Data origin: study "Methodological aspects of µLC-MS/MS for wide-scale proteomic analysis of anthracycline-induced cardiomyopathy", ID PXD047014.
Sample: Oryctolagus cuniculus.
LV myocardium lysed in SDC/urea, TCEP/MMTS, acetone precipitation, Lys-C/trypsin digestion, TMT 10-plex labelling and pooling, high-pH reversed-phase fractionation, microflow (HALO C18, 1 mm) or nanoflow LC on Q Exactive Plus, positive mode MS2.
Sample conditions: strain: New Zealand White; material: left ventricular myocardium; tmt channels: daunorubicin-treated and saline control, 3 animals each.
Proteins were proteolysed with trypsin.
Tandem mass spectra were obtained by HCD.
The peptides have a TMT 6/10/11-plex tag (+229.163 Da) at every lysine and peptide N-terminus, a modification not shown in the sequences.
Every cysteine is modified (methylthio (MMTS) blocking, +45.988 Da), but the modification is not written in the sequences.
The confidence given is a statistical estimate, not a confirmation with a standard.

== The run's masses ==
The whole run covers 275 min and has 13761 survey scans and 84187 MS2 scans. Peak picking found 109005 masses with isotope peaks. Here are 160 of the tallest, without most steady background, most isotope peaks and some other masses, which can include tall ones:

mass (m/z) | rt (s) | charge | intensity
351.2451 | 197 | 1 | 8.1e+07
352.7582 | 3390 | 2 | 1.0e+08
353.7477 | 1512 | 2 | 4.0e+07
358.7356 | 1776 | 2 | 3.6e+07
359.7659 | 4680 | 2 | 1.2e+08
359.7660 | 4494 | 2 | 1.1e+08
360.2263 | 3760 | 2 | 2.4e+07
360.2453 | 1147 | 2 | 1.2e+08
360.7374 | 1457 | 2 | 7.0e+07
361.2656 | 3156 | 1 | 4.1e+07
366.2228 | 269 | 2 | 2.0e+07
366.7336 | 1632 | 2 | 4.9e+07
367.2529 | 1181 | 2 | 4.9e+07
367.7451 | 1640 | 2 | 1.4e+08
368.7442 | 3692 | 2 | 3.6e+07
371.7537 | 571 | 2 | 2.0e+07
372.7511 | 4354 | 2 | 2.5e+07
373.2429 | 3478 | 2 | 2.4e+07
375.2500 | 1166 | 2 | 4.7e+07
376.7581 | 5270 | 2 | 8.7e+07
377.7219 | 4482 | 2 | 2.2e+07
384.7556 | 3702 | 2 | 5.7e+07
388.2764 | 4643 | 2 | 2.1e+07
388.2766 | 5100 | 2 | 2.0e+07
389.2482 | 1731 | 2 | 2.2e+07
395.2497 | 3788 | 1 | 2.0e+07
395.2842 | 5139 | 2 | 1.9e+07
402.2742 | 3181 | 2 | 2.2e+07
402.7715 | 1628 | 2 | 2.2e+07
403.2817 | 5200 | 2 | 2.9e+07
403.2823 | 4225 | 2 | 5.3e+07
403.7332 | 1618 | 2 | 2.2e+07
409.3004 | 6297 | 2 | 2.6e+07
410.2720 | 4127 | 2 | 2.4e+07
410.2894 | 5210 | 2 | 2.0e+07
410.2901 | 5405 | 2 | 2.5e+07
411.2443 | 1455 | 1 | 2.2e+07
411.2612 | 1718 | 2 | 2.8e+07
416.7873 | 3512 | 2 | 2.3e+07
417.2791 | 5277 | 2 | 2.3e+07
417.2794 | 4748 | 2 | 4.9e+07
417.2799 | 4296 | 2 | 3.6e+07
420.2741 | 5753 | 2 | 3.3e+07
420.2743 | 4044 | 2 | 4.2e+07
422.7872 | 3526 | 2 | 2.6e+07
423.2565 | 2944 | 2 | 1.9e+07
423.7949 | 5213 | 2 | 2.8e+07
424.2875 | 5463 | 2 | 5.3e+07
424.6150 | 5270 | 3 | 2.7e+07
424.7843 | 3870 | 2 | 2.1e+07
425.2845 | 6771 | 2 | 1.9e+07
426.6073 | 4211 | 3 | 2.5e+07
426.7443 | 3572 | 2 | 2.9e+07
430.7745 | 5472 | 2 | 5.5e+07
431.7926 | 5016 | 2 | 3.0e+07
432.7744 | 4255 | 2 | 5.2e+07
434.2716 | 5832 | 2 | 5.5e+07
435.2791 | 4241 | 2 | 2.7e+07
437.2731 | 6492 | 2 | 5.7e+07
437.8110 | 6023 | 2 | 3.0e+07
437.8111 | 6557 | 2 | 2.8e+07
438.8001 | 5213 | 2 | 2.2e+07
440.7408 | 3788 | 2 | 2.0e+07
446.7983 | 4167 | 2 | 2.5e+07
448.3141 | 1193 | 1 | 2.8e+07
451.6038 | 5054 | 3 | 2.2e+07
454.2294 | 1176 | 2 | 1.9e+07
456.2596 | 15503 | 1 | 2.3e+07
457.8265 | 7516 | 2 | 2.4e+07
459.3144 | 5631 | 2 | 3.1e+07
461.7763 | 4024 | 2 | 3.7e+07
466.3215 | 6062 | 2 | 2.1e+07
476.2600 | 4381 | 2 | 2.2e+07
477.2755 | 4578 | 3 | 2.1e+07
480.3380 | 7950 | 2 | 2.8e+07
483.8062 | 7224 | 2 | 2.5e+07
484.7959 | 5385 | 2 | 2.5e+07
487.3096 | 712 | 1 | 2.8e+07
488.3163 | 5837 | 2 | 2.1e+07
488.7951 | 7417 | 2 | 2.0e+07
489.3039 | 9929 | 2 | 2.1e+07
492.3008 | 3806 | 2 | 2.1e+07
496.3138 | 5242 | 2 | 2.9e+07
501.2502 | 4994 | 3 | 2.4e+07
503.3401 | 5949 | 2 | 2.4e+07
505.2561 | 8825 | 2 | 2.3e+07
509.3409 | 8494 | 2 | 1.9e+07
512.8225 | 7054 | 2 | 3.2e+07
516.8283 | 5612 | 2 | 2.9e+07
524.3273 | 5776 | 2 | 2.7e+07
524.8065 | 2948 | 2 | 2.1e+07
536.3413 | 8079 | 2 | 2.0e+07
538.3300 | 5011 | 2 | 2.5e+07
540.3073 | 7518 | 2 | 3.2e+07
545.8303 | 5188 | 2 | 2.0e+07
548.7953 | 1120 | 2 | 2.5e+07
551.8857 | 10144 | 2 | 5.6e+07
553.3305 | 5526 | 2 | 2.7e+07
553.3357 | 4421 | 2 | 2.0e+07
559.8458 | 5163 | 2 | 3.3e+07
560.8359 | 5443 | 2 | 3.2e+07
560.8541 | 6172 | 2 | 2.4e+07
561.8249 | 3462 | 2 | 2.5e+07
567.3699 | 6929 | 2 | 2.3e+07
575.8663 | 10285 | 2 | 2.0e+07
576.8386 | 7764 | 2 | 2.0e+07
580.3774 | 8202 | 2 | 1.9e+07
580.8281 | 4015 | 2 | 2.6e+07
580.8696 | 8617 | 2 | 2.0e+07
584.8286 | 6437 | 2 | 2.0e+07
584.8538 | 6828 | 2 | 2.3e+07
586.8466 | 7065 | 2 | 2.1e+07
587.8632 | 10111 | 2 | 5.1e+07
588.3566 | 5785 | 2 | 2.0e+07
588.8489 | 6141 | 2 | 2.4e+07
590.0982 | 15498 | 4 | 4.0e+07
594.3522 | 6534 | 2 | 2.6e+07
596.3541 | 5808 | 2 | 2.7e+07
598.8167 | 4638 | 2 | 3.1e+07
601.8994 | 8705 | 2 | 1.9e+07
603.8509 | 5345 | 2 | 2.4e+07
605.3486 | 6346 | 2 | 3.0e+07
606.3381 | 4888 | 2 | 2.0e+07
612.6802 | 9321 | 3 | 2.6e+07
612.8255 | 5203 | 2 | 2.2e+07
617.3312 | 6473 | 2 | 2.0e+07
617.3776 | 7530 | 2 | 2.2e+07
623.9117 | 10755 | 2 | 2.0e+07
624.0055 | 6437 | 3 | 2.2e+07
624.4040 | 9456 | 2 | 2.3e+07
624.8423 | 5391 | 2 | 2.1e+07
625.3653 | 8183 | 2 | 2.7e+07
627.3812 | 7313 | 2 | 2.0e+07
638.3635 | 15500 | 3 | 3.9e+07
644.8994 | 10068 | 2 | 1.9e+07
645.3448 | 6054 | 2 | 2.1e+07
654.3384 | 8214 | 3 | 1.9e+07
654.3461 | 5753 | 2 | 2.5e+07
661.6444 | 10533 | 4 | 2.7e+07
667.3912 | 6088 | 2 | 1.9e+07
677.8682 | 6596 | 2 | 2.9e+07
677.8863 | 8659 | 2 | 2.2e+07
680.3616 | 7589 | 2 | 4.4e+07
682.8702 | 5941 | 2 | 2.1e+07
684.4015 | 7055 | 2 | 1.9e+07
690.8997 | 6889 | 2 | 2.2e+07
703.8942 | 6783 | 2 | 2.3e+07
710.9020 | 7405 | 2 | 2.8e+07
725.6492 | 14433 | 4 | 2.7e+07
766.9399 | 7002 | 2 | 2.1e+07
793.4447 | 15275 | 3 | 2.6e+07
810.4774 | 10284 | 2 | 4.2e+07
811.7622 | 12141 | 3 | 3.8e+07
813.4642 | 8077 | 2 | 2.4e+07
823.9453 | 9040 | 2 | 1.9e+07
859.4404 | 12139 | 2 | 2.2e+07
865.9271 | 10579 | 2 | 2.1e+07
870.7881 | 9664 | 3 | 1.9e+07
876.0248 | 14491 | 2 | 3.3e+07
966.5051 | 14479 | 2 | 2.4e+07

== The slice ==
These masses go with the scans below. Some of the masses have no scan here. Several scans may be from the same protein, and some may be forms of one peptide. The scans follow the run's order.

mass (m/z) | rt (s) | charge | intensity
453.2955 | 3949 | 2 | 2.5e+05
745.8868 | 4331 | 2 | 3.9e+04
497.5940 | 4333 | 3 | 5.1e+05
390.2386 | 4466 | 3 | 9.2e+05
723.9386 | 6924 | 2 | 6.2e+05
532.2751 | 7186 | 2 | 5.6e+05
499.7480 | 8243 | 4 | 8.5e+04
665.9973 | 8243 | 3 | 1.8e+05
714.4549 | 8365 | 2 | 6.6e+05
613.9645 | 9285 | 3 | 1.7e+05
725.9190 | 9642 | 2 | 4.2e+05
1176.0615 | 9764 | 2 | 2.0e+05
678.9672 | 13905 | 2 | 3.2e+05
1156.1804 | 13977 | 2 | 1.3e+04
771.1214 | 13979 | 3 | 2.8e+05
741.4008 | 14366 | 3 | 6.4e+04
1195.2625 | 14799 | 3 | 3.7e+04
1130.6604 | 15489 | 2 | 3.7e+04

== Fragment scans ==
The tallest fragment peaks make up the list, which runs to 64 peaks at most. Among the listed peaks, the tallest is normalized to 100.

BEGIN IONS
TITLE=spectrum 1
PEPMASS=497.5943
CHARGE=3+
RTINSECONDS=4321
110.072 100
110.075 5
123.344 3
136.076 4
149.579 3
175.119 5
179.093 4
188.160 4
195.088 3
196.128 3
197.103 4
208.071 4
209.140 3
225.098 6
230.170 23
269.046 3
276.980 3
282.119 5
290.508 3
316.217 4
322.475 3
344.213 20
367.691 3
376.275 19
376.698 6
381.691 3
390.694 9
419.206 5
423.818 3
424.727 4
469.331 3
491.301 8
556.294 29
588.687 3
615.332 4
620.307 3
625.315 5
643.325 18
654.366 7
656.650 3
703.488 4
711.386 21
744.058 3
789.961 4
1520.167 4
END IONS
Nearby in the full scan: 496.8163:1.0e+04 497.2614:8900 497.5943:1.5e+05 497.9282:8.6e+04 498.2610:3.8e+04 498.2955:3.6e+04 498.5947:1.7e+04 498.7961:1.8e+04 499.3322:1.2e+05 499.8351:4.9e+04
Ions assigned:
- 110.072: H immonium
- 136.076: Y immonium
- 195.088: HG internal
- 197.103: SH-CO internal
- 225.098: SH internal
- 230.170: whole tag
- 282.119: SHG internal
- 316.217: a1
- 344.213: b1
- 376.275: y1
- 381.691: b5-H2O++
- 390.694: b5++
- 419.206: b6++
- 424.727: y5++
- 491.301: y2
- 556.294: b3
- 615.332: a4
- 625.315: b4-H2O
- 643.325: b4
- 654.366: y3
- 711.386: y4
Match: NPDSHGYDK
Reliability: 99%
From: NADH dehydrogenase [ubiquinone] 1 beta subcomplex subunit 11, mitochondrial (NDUFB11, G1SV04)

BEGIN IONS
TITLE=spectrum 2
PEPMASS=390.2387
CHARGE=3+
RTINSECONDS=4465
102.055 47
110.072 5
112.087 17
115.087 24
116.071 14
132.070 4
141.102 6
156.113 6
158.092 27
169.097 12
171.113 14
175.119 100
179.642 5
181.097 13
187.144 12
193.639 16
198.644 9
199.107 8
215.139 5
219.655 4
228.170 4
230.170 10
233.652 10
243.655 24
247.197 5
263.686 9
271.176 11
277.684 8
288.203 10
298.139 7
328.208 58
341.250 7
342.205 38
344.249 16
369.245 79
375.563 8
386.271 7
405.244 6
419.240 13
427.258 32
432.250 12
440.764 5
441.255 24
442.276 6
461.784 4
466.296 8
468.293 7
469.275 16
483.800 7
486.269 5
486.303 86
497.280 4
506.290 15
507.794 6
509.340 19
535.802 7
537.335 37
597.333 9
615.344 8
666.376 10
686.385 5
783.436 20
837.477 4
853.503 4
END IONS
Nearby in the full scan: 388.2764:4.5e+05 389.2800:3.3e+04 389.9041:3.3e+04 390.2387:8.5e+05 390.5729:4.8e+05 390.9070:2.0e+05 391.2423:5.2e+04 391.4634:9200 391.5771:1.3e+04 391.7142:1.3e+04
Ions assigned:
- 102.055: E immonium
- 112.087: R-NH3 immonium
- 141.102: PA-CO internal
- 158.092: y1-NH3
- 169.097: PA internal
- 171.113: PT-CO internal
- 175.119: y1
- 181.097: PT-H2O internal
- 187.144: TI-CO internal
- 193.639: b1++
- 199.107: PT internal
- 215.139: TI internal
- 230.170: whole tag
- 233.652: b2-NH3++
- 243.655: y4++
- 271.176: y2-NH3
- 277.684: b3++
- 288.203: y2
- 298.139: PAE internal
- 342.205: b4++
- 386.271: b1
- 432.250: b6-H2O++
- 441.255: b6++
- 466.296: b2-NH3
- 468.293: y4-H2O
- 469.275: y4-NH3
- 486.303: y4
- 537.335: b3-NH3
- 597.333: y5-H2O
- 615.344: y5
- 666.376: b4-NH3
- 686.385: y6
- 783.436: y7
Match: RPAEPTIR
Reliability: 99%
From: NADH dehydrogenase [ubiquinone] 1 beta subcomplex subunit 11, mitochondrial (NDUFB11, G1SV04)

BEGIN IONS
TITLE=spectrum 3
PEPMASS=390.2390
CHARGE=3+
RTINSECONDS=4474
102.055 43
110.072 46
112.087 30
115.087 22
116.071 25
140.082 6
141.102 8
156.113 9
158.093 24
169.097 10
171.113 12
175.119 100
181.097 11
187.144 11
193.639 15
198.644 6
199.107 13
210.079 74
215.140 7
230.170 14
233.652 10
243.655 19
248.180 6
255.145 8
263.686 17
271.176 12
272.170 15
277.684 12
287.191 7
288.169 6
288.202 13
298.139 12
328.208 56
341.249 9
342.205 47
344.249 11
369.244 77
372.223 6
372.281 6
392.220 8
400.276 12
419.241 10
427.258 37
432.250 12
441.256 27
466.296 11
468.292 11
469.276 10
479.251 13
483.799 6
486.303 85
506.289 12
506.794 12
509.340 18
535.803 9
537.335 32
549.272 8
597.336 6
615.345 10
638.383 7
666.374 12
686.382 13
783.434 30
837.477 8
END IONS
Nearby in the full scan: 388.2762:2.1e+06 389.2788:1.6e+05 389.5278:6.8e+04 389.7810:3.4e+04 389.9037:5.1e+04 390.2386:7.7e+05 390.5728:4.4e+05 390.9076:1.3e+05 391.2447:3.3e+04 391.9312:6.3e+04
The same precursor as scan 2 and at about the same time. The peaks in common include that scan's b6++, y1, y2, y4, y4++, y5, y6 and y7.
Ions assigned:
- 102.055: E immonium
- 112.087: R-NH3 immonium
- 141.102: PA-CO internal
- 158.093: y1-NH3
- 169.097: PA internal
- 171.113: PT-CO internal
- 175.119: y1
- 181.097: PT-H2O internal
- 187.144: TI-CO internal
- 193.639: b1++
- 199.107: PT internal
- 215.140: TI internal
- 230.170: whole tag
- 233.652: b2-NH3++
- 243.655: y4++
- 271.176: y2-NH3
- 277.684: b3++
- 288.202: y2
- 298.139: PAE internal
- 342.205: b4++
- 372.223: y3-NH3
- 392.220: y7++
- 432.250: b6-H2O++
- 441.256: b6++
- 466.296: b2-NH3
- 468.292: y4-H2O
- 469.276: y4-NH3
- 486.303: y4
- 537.335: b3-NH3
- 597.336: y5-H2O
- 615.345: y5
- 666.374: b4-NH3
- 686.382: y6
- 783.434: y7
Match: RPAEPTIR
Reliability: 99%
From: NADH dehydrogenase [ubiquinone] 1 beta subcomplex subunit 11, mitochondrial (NDUFB11, G1SV04)

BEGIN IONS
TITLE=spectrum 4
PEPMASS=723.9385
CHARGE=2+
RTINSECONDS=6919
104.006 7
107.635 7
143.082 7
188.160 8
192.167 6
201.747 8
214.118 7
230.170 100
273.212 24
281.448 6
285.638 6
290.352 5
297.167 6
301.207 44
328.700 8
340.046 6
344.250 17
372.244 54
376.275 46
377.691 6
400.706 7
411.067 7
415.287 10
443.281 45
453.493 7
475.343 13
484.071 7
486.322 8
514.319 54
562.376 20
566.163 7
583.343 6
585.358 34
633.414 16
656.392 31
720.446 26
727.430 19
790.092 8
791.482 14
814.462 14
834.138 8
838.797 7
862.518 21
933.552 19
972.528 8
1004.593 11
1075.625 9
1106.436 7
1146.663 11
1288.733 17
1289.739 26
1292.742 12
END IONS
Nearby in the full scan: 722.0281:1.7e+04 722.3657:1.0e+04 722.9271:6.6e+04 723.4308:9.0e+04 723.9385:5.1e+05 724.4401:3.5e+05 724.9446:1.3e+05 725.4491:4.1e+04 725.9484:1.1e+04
Ions assigned:
- 143.082: AA internal
- 214.118: AAA internal
- 230.170: whole tag
- 273.212: a1
- 301.207: b1
- 344.250: a2
- 372.244: b2
- 376.275: y1
- 415.287: a3
- 443.281: b3
- 475.343: y2
- 486.322: a4
- 514.319: b4
- 562.376: y3
- 585.358: b5
- 633.414: y4
- 656.392: b6
- 720.446: y5
- 727.430: b7
- 791.482: y6
- 814.462: b8
- 862.518: y7
- 933.552: y8
- 972.528: b10
- 1004.593: y9
- 1075.625: y10
- 1146.663: y11
Match: AAAAAAASASVK
Reliability: 99%
From: NADH dehydrogenase [ubiquinone] 1 alpha subcomplex subunit 6 (NDUFA6, G1T9F6)

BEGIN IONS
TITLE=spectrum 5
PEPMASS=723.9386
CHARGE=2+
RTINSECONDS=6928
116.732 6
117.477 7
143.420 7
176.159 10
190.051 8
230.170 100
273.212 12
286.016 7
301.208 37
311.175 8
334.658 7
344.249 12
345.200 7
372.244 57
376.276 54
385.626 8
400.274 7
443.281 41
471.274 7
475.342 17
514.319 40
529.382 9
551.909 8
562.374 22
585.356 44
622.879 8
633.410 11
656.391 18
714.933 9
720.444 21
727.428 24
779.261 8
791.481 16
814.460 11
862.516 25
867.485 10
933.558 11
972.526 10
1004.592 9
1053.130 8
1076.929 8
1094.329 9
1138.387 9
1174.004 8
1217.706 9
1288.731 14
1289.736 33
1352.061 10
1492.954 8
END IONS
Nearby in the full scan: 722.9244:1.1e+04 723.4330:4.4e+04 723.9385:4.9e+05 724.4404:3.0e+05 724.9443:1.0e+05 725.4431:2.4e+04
Same precursor as scan 4 and at about the same time. Shared peaks include that scan's y2, y3, y4, y5, y6, y7, y8 and y9.
Ions assigned:
- 230.170: whole tag
- 273.212: a1
- 301.208: b1
- 344.249: a2
- 372.244: b2
- 376.276: y1
- 443.281: b3
- 475.342: y2
- 514.319: b4
- 562.374: y3
- 585.356: b5
- 633.410: y4
- 656.391: b6
- 714.933: parent-H2O++
- 720.444: y5
- 727.428: b7
- 791.481: y6
- 814.460: b8
- 862.516: y7
- 867.485: b9-H2O
- 933.558: y8
- 972.526: b10
- 1004.592: y9
Match: AAAAAAASASVK
Reliability: 99%
From: NADH dehydrogenase [ubiquinone] 1 alpha subcomplex subunit 6 (NDUFA6, G1T9F6)

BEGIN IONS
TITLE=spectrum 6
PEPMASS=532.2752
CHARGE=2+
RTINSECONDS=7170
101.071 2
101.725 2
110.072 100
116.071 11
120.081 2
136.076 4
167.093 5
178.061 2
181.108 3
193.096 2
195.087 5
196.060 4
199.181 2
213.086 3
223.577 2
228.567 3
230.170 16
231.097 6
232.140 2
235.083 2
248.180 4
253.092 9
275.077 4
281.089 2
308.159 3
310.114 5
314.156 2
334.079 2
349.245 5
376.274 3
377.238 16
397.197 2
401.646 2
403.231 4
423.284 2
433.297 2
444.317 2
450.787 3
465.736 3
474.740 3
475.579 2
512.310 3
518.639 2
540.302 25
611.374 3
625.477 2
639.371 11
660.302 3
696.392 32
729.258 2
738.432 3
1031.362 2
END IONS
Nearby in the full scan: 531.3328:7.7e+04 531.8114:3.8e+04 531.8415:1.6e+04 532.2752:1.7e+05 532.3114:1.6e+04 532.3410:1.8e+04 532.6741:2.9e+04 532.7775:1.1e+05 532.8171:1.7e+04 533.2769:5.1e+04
Ions assigned:
- 110.072: H immonium
- 116.071: y1
- 120.081: F immonium
- 136.076: Y immonium
- 167.093: GH-CO internal
- 195.087: GH internal
- 213.086: y2-H2O
- 230.170: whole tag
- 231.097: y2
- 253.092: HD internal
- 310.114: GHD internal
- 349.245: a1
- 377.238: b1
- 465.736: b6-H2O++
- 474.740: b6++
- 512.310: a2
- 540.302: b2
- 611.374: a3
- 639.371: b3
- 696.392: b4
Match: FYVGHDP
Reliability: 98%
From: NADH dehydrogenase [ubiquinone] 1 alpha subcomplex subunit 6 (NDUFA6, G1T9F6)

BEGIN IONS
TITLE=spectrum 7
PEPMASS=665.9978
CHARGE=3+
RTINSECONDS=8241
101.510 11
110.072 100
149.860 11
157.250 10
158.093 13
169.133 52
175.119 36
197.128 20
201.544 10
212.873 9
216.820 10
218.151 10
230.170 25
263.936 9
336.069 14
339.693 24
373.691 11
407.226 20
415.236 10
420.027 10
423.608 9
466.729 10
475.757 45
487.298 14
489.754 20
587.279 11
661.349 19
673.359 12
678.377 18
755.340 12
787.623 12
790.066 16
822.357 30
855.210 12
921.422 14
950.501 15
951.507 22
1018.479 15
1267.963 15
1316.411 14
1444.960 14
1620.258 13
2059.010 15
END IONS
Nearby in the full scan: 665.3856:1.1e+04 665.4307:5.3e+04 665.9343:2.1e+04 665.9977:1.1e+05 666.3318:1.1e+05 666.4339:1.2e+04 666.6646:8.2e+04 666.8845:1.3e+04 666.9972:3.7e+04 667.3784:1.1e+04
Ions assigned:
- 110.072: H immonium
- 158.093: y1-NH3
- 169.133: PV-CO internal
- 175.119: y1
- 197.128: PV internal
- 230.170: whole tag
- 336.069: CAD internal
- 339.693: b3++
- 487.298: y4
- 489.754: b5++
- 661.349: b3-NH3
- 673.359: y6
- 678.377: b3
- 755.340: b10++
- 822.357: y7
- 921.422: y8
- 1018.479: y9
Match: RYEYHPVCADLQAR
Reliability: 99%
From: Coiled-coil-helix-coiled-coil-helix domain containing 3 (CHCHD3, A0A5F9CEA1)

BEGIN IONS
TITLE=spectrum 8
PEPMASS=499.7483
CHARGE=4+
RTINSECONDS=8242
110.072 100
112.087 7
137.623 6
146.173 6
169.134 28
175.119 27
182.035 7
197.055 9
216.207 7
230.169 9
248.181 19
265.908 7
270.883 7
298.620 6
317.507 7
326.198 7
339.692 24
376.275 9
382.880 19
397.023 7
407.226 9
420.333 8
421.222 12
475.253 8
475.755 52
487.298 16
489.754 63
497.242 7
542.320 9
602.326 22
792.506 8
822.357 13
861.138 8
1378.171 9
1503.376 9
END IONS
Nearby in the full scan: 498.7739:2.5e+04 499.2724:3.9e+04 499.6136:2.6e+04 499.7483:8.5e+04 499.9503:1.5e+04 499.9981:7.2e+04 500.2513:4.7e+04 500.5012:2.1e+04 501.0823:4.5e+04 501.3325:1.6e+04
Same neutral mass as scan 7, at another charge and at about the same time. The peaks in common include that scan's b3++, b5++, y1, y4 and y7.
Ions assigned:
- 110.072: H immonium
- 112.087: R-NH3 immonium
- 175.119: y1
- 230.169: whole tag
- 339.692: b3++
- 421.222: b4++
- 487.298: y4
- 489.754: b5++
- 602.326: y5
- 822.357: y7
Match: RYEYHPVCADLQAR
Reliability: 99%
From: Coiled-coil-helix-coiled-coil-helix domain containing 3 (CHCHD3, A0A5F9CEA1)

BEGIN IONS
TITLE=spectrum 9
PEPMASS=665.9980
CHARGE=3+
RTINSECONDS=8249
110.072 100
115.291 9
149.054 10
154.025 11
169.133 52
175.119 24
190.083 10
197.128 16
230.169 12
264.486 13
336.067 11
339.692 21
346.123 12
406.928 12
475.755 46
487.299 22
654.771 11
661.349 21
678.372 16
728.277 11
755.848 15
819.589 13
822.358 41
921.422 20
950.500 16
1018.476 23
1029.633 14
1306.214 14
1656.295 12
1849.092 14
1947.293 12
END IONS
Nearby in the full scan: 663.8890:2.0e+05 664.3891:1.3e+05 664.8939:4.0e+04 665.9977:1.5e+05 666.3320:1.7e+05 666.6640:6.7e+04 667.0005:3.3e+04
The same precursor as scan 7 and at about the same time. Recurring here: that scan's b3, b3++, y1, y4, y7, y8 and y9.
Ions assigned:
- 110.072: H immonium
- 169.133: PV-CO internal
- 175.119: y1
- 197.128: PV internal
- 230.169: whole tag
- 336.067: CAD internal
- 339.692: b3++
- 346.123: PVC internal
- 487.299: y4
- 661.349: b3-NH3
- 678.372: b3
- 822.358: y7
- 921.422: y8
- 1018.476: y9
Match: RYEYHPVCADLQAR
Reliability: 90%
From: Coiled-coil-helix-coiled-coil-helix domain containing 3 (CHCHD3, A0A5F9CEA1)

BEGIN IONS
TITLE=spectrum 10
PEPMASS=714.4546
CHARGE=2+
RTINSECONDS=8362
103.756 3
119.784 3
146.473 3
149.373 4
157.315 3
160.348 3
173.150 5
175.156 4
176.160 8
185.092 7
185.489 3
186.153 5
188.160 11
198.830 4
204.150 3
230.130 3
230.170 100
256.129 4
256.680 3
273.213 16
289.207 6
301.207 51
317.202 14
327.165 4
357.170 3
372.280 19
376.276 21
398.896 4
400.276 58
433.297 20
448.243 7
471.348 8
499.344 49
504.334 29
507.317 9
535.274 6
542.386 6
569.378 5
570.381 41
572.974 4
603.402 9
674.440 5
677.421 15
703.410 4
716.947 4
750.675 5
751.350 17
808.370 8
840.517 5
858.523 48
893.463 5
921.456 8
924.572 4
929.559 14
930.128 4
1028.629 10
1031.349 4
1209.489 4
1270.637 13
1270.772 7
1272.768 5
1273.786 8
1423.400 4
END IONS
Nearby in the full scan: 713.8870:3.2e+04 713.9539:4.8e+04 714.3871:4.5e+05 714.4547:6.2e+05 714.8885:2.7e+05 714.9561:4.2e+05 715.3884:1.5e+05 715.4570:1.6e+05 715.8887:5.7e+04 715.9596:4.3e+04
Ions assigned:
- 185.092: PS internal
- 230.170: whole tag
- 256.129: APS internal
- 273.213: a1
- 301.207: b1
- 327.165: APSA internal
- 372.280: a2
- 376.276: y1
- 400.276: b2
- 433.297: y2
- 471.348: a3
- 499.344: b3
- 504.334: y3
- 542.386: a4
- 570.381: b4
- 603.402: y4
- 674.440: y5
- 840.517: y7-H2O
- 858.523: y7
- 924.572: b8
- 929.559: y8
- 1028.629: y9
Match: AVVAPSAVAGK
Reliability: 99%
From: NADH dehydrogenase [ubiquinone] 1 beta subcomplex subunit 11, mitochondrial (NDUFB11, G1SV04)
Another precursor seems to contribute: SMSTDGLMK [z=2] - b2 448.243, y2 507.317, b3 535.274, y4 677.421, b5 751.350, b6 808.370, b7 921.456

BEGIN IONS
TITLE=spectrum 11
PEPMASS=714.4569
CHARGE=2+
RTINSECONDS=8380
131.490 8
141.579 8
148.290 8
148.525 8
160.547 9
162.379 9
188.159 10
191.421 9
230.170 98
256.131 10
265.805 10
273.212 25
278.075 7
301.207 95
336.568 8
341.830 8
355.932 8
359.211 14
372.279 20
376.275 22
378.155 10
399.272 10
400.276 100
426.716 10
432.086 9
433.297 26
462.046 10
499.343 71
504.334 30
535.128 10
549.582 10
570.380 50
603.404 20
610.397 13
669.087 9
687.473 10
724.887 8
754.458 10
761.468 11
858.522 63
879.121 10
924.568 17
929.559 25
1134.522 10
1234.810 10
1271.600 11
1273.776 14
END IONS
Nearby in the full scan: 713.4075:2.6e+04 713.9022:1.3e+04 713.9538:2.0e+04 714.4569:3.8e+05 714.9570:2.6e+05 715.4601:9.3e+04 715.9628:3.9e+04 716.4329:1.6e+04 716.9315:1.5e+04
Same precursor as scan 10 and at about the same time. Shared peaks include that scan's b4, b8, y1, y2, y3, y4, y7 and y8.
Ions assigned:
- 230.170: whole tag
- 256.131: APS internal
- 273.212: a1
- 301.207: b1
- 372.279: a2
- 376.275: y1
- 400.276: b2
- 433.297: y2
- 499.343: b3
- 504.334: y3
- 570.380: b4
- 603.404: y4
- 754.458: b6
- 761.468: y6
- 858.522: y7
- 924.568: b8
- 929.559: y8
Match: AVVAPSAVAGK
Reliability: 99%
From: NADH dehydrogenase [ubiquinone] 1 beta subcomplex subunit 11, mitochondrial (NDUFB11, G1SV04)

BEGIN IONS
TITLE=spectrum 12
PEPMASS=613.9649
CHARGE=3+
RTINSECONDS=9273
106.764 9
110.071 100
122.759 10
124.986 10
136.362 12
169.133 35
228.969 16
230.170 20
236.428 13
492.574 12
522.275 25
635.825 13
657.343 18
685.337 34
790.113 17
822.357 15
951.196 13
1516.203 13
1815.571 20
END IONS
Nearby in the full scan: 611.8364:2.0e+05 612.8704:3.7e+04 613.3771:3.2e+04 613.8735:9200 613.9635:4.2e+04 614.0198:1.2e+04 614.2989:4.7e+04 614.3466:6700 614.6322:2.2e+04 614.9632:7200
Ions assigned:
- 110.071: H immonium
- 230.170: whole tag
- 522.275: b2
- 657.343: a3
- 685.337: b3
- 822.357: y7
Match: YEYHPVCADLQAR
Reliability: 90%
From: Coiled-coil-helix-coiled-coil-helix domain containing 3 (CHCHD3, A0A5F9CEA1)

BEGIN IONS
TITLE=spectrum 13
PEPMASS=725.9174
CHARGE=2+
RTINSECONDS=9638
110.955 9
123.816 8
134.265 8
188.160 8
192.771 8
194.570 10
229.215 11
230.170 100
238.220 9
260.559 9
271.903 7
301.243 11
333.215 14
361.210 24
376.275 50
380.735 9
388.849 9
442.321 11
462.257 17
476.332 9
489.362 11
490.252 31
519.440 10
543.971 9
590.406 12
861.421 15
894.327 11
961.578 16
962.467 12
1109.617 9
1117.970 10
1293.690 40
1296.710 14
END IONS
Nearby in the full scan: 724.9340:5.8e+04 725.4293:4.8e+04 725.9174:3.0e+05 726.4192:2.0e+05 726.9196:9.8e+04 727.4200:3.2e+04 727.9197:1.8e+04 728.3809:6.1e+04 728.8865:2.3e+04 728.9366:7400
Ions assigned:
- 230.170: whole tag
- 333.215: a1
- 361.210: b1
- 376.275: y1
- 462.257: a2
- 489.362: y2
- 490.252: b2
- 590.406: y3
- 861.421: b5
- 961.578: y6
- 962.467: b6
Match: MELEETIK
Reliability: 99%
From: NADH dehydrogenase [ubiquinone] 1 alpha subcomplex subunit 6 (NDUFA6, G1T9F6)

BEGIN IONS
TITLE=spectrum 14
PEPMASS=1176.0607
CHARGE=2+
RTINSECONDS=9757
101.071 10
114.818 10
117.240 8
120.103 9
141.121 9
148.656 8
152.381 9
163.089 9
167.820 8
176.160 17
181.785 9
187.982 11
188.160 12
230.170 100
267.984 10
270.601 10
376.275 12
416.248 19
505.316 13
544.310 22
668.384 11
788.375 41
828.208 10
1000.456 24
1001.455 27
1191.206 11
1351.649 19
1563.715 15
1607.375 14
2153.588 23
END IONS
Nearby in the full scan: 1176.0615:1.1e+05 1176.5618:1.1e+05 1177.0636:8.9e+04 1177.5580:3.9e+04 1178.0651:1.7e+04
Ions assigned:
- 101.071: Q immonium
- 230.170: whole tag
- 376.275: y1
- 416.248: b1
- 505.316: y2
- 544.310: b2
- 668.384: y3
- 788.375: b4
- 1000.456: b6
- 1001.455: b6 M+1
- 1351.649: y9
- 1563.715: y11
Match: WQEDPDPEDDNLYEK
Reliability: 99%
From: NADH dehydrogenase [ubiquinone] 1 beta subcomplex subunit 11, mitochondrial (NDUFB11, G1SV04)

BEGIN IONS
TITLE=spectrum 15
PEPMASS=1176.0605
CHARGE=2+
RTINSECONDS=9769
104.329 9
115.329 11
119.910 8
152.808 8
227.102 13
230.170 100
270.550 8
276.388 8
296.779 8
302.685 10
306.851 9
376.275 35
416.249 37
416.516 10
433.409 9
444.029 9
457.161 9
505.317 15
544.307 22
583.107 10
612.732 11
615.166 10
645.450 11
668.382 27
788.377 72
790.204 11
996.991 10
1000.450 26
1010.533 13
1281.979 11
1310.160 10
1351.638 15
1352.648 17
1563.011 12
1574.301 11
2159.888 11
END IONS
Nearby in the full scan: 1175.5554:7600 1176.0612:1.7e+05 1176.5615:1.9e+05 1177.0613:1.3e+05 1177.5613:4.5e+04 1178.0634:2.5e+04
The same precursor as scan 14 and at about the same time. Recurring here: scan 14's b1, b2, b4, b6, y1, y2 and y3.
Ions assigned:
- 227.102: PE internal
- 230.170: whole tag
- 376.275: y1
- 416.249: b1
- 505.317: y2
- 544.307: b2
- 668.382: y3
- 788.377: b4
- 1000.450: b6
- 1010.533: y6
Match: WQEDPDPEDDNLYEK
Reliability: 99%
From: NADH dehydrogenase [ubiquinone] 1 beta subcomplex subunit 11, mitochondrial (NDUFB11, G1SV04)

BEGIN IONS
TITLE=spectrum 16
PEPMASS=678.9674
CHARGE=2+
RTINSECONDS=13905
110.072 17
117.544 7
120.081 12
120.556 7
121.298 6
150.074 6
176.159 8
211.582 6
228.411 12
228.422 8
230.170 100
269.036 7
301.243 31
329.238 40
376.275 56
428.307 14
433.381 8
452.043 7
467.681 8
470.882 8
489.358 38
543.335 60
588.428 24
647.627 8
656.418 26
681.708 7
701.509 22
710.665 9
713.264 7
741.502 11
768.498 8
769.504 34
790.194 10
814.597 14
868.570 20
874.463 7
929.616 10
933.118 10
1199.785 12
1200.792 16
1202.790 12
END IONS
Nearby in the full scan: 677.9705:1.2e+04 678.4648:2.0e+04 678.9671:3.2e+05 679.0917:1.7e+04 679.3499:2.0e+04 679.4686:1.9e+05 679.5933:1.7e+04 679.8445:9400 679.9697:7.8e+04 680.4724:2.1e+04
Ions assigned:
- 230.170: whole tag
- 301.243: a1
- 329.238: b1
- 376.275: y1
- 428.307: b2
- 489.358: y2
- 543.335: b3
- 588.428: y3
- 656.418: b4
- 701.509: y4
- 741.502: a5
- 769.504: b5
- 814.597: y5
- 868.570: b6
- 929.616: y6
Match: VVDLLVIK
Reliability: 99%
From: NADH dehydrogenase [ubiquinone] 1 alpha subcomplex subunit 6 (NDUFA6, G1T9F6)

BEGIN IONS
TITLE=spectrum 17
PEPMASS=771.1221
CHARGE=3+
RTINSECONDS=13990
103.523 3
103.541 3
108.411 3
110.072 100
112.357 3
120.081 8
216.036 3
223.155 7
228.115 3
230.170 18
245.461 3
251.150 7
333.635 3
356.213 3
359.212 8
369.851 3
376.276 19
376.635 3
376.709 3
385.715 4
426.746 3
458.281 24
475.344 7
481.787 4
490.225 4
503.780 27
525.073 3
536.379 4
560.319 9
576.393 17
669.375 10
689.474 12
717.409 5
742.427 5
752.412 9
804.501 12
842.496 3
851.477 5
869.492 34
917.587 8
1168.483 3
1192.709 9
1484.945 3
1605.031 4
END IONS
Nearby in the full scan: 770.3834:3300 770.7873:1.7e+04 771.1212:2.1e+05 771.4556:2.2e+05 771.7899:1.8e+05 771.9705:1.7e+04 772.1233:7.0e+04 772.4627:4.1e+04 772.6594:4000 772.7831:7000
Ions assigned:
- 110.072: H immonium
- 120.081: F immonium
- 223.155: HL-CO internal
- 230.170: whole tag
- 251.150: HL internal
- 359.212: b1
- 376.276: y1
- 458.281: b2
- 475.344: y2
- 503.780: b7++
- 560.319: b8++
- 576.393: y3
- 669.375: b4
- 689.474: y4
- 752.412: b5-H2O
- 804.501: y5
- 851.477: b6-H2O
- 869.492: b6
- 917.587: y6
- 1192.709: y8
Match: EVPNTVHLFQLDITVK
Reliability: 99%
From: NADH dehydrogenase [ubiquinone] 1 alpha subcomplex subunit 6 (NDUFA6, G1T9F6)

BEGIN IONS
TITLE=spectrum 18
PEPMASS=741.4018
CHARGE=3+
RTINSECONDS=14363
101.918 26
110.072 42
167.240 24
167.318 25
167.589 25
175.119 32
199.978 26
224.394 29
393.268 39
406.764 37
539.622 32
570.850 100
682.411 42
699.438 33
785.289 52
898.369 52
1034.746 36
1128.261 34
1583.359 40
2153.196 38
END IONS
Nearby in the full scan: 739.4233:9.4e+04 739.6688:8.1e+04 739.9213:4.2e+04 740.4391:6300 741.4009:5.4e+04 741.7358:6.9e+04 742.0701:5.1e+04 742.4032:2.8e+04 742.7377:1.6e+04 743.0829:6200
Ions assigned:
- 175.119: y1
- 406.764: b5++
- 570.850: b9++
- 682.411: b4-NH3
- 699.438: b4
- 785.289: y7
- 898.369: y8
Match: RLEAIISGAALLADSSCTR
Reliability: 90%
From: Catenin alpha 3 (CTNNA3, A0A5F9CE00)

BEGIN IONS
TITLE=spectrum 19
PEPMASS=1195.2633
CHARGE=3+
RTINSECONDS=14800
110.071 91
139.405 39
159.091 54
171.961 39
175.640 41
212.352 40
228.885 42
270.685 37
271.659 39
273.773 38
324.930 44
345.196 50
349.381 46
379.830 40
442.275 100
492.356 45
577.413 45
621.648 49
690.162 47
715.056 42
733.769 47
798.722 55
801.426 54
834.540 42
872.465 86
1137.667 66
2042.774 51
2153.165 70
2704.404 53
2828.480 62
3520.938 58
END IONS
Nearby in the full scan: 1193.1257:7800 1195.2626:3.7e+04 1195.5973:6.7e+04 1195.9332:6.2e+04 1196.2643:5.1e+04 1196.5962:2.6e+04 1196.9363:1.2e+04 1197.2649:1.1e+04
Ions assigned:
- 110.071: H immonium
- 159.091: W immonium
- 345.196: b1
- 442.275: y4
- 801.426: b6
- 872.465: b7
- 1137.667: y10
Match: DTGANLAICQWGFDDEANHLLLQNNLPAVR
Reliability: 60%
From: T-complex protein 1 subunit epsilon (CCT5, G1TMS5), if the peptide is right

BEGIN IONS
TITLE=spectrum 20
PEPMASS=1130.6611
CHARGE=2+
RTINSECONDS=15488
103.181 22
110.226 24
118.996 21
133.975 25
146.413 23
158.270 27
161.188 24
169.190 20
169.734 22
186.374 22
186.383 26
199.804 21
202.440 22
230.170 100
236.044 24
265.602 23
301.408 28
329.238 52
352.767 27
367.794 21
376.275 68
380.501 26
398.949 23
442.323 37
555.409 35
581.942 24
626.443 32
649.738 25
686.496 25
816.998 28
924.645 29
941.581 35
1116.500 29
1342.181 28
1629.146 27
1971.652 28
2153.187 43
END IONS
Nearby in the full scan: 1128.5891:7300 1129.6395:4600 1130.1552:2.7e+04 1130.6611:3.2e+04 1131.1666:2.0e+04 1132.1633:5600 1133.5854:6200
Ions assigned:
- 230.170: whole tag
- 329.238: b1
- 376.275: y1
- 442.323: b2
- 555.409: b3
- 626.443: b4
- 941.581: b7
Match: VLLASVEEATWNLLDK via the M+1 peak
Reliability: 80%
From: Catenin alpha 3 (CTNNA3, A0A5F9CE00), if the peptide is right

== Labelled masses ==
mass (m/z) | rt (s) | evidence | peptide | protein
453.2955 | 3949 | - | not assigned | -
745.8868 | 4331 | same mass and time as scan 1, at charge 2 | NPDSHGYDK | NDUFB11
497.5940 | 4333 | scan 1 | NPDSHGYDK | NDUFB11
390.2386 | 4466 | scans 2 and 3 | RPAEPTIR | NDUFB11
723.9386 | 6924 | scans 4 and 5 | AAAAAAASASVK | NDUFA6
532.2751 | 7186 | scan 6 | FYVGHDP | NDUFA6
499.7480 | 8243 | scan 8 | RYEYHPVCADLQAR | CHCHD3
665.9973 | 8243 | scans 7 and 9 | RYEYHPVCADLQAR | CHCHD3
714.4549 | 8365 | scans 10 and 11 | AVVAPSAVAGK | NDUFB11
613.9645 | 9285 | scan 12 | YEYHPVCADLQAR | CHCHD3
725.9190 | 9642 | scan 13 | MELEETIK | NDUFA6
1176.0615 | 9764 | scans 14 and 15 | WQEDPDPEDDNLYEK | NDUFB11
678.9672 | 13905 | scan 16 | VVDLLVIK | NDUFA6
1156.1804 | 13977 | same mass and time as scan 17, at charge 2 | EVPNTVHLFQLDITVK | NDUFA6
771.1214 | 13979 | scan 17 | EVPNTVHLFQLDITVK | NDUFA6
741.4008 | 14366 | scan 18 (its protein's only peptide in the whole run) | RLEAIISGAALLADSSCTR | CTNNA3 (rests on one peptide)
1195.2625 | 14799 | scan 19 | DTGANLAICQWGFDDEANHLLLQNNLPAVR (uncertain) | CCT5, if the peptide is right
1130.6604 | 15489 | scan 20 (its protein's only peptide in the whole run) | VLLASVEEATWNLLDK via the M+1 peak (uncertain) | CTNNA3, if the peptide is right (rests on one peptide)

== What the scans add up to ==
- Scans 1, 2, 3, 10, 11, 14 and 15: 4 peptides of NADH dehydrogenase [ubiquinone] 1 beta subcomplex subunit 11, mitochondrial (NDUFB11, G1SV04). These scans cover residues 36-78 of its 154 residues.
- Scans 4, 5, 6, 13, 16 and 17: 5 peptides of NADH dehydrogenase [ubiquinone] 1 alpha subcomplex subunit 6 (NDUFA6, G1T9F6). These scans cover residues 34-45, 69-84, 105-112, 115-122 and 149-155 of its 155 residues.
- Scans 7, 8, 9 and 12: 2 peptides of Coiled-coil-helix-coiled-coil-helix domain containing 3 (CHCHD3, A0A5F9CEA1). These scans cover residues 214-227 of its 292 residues.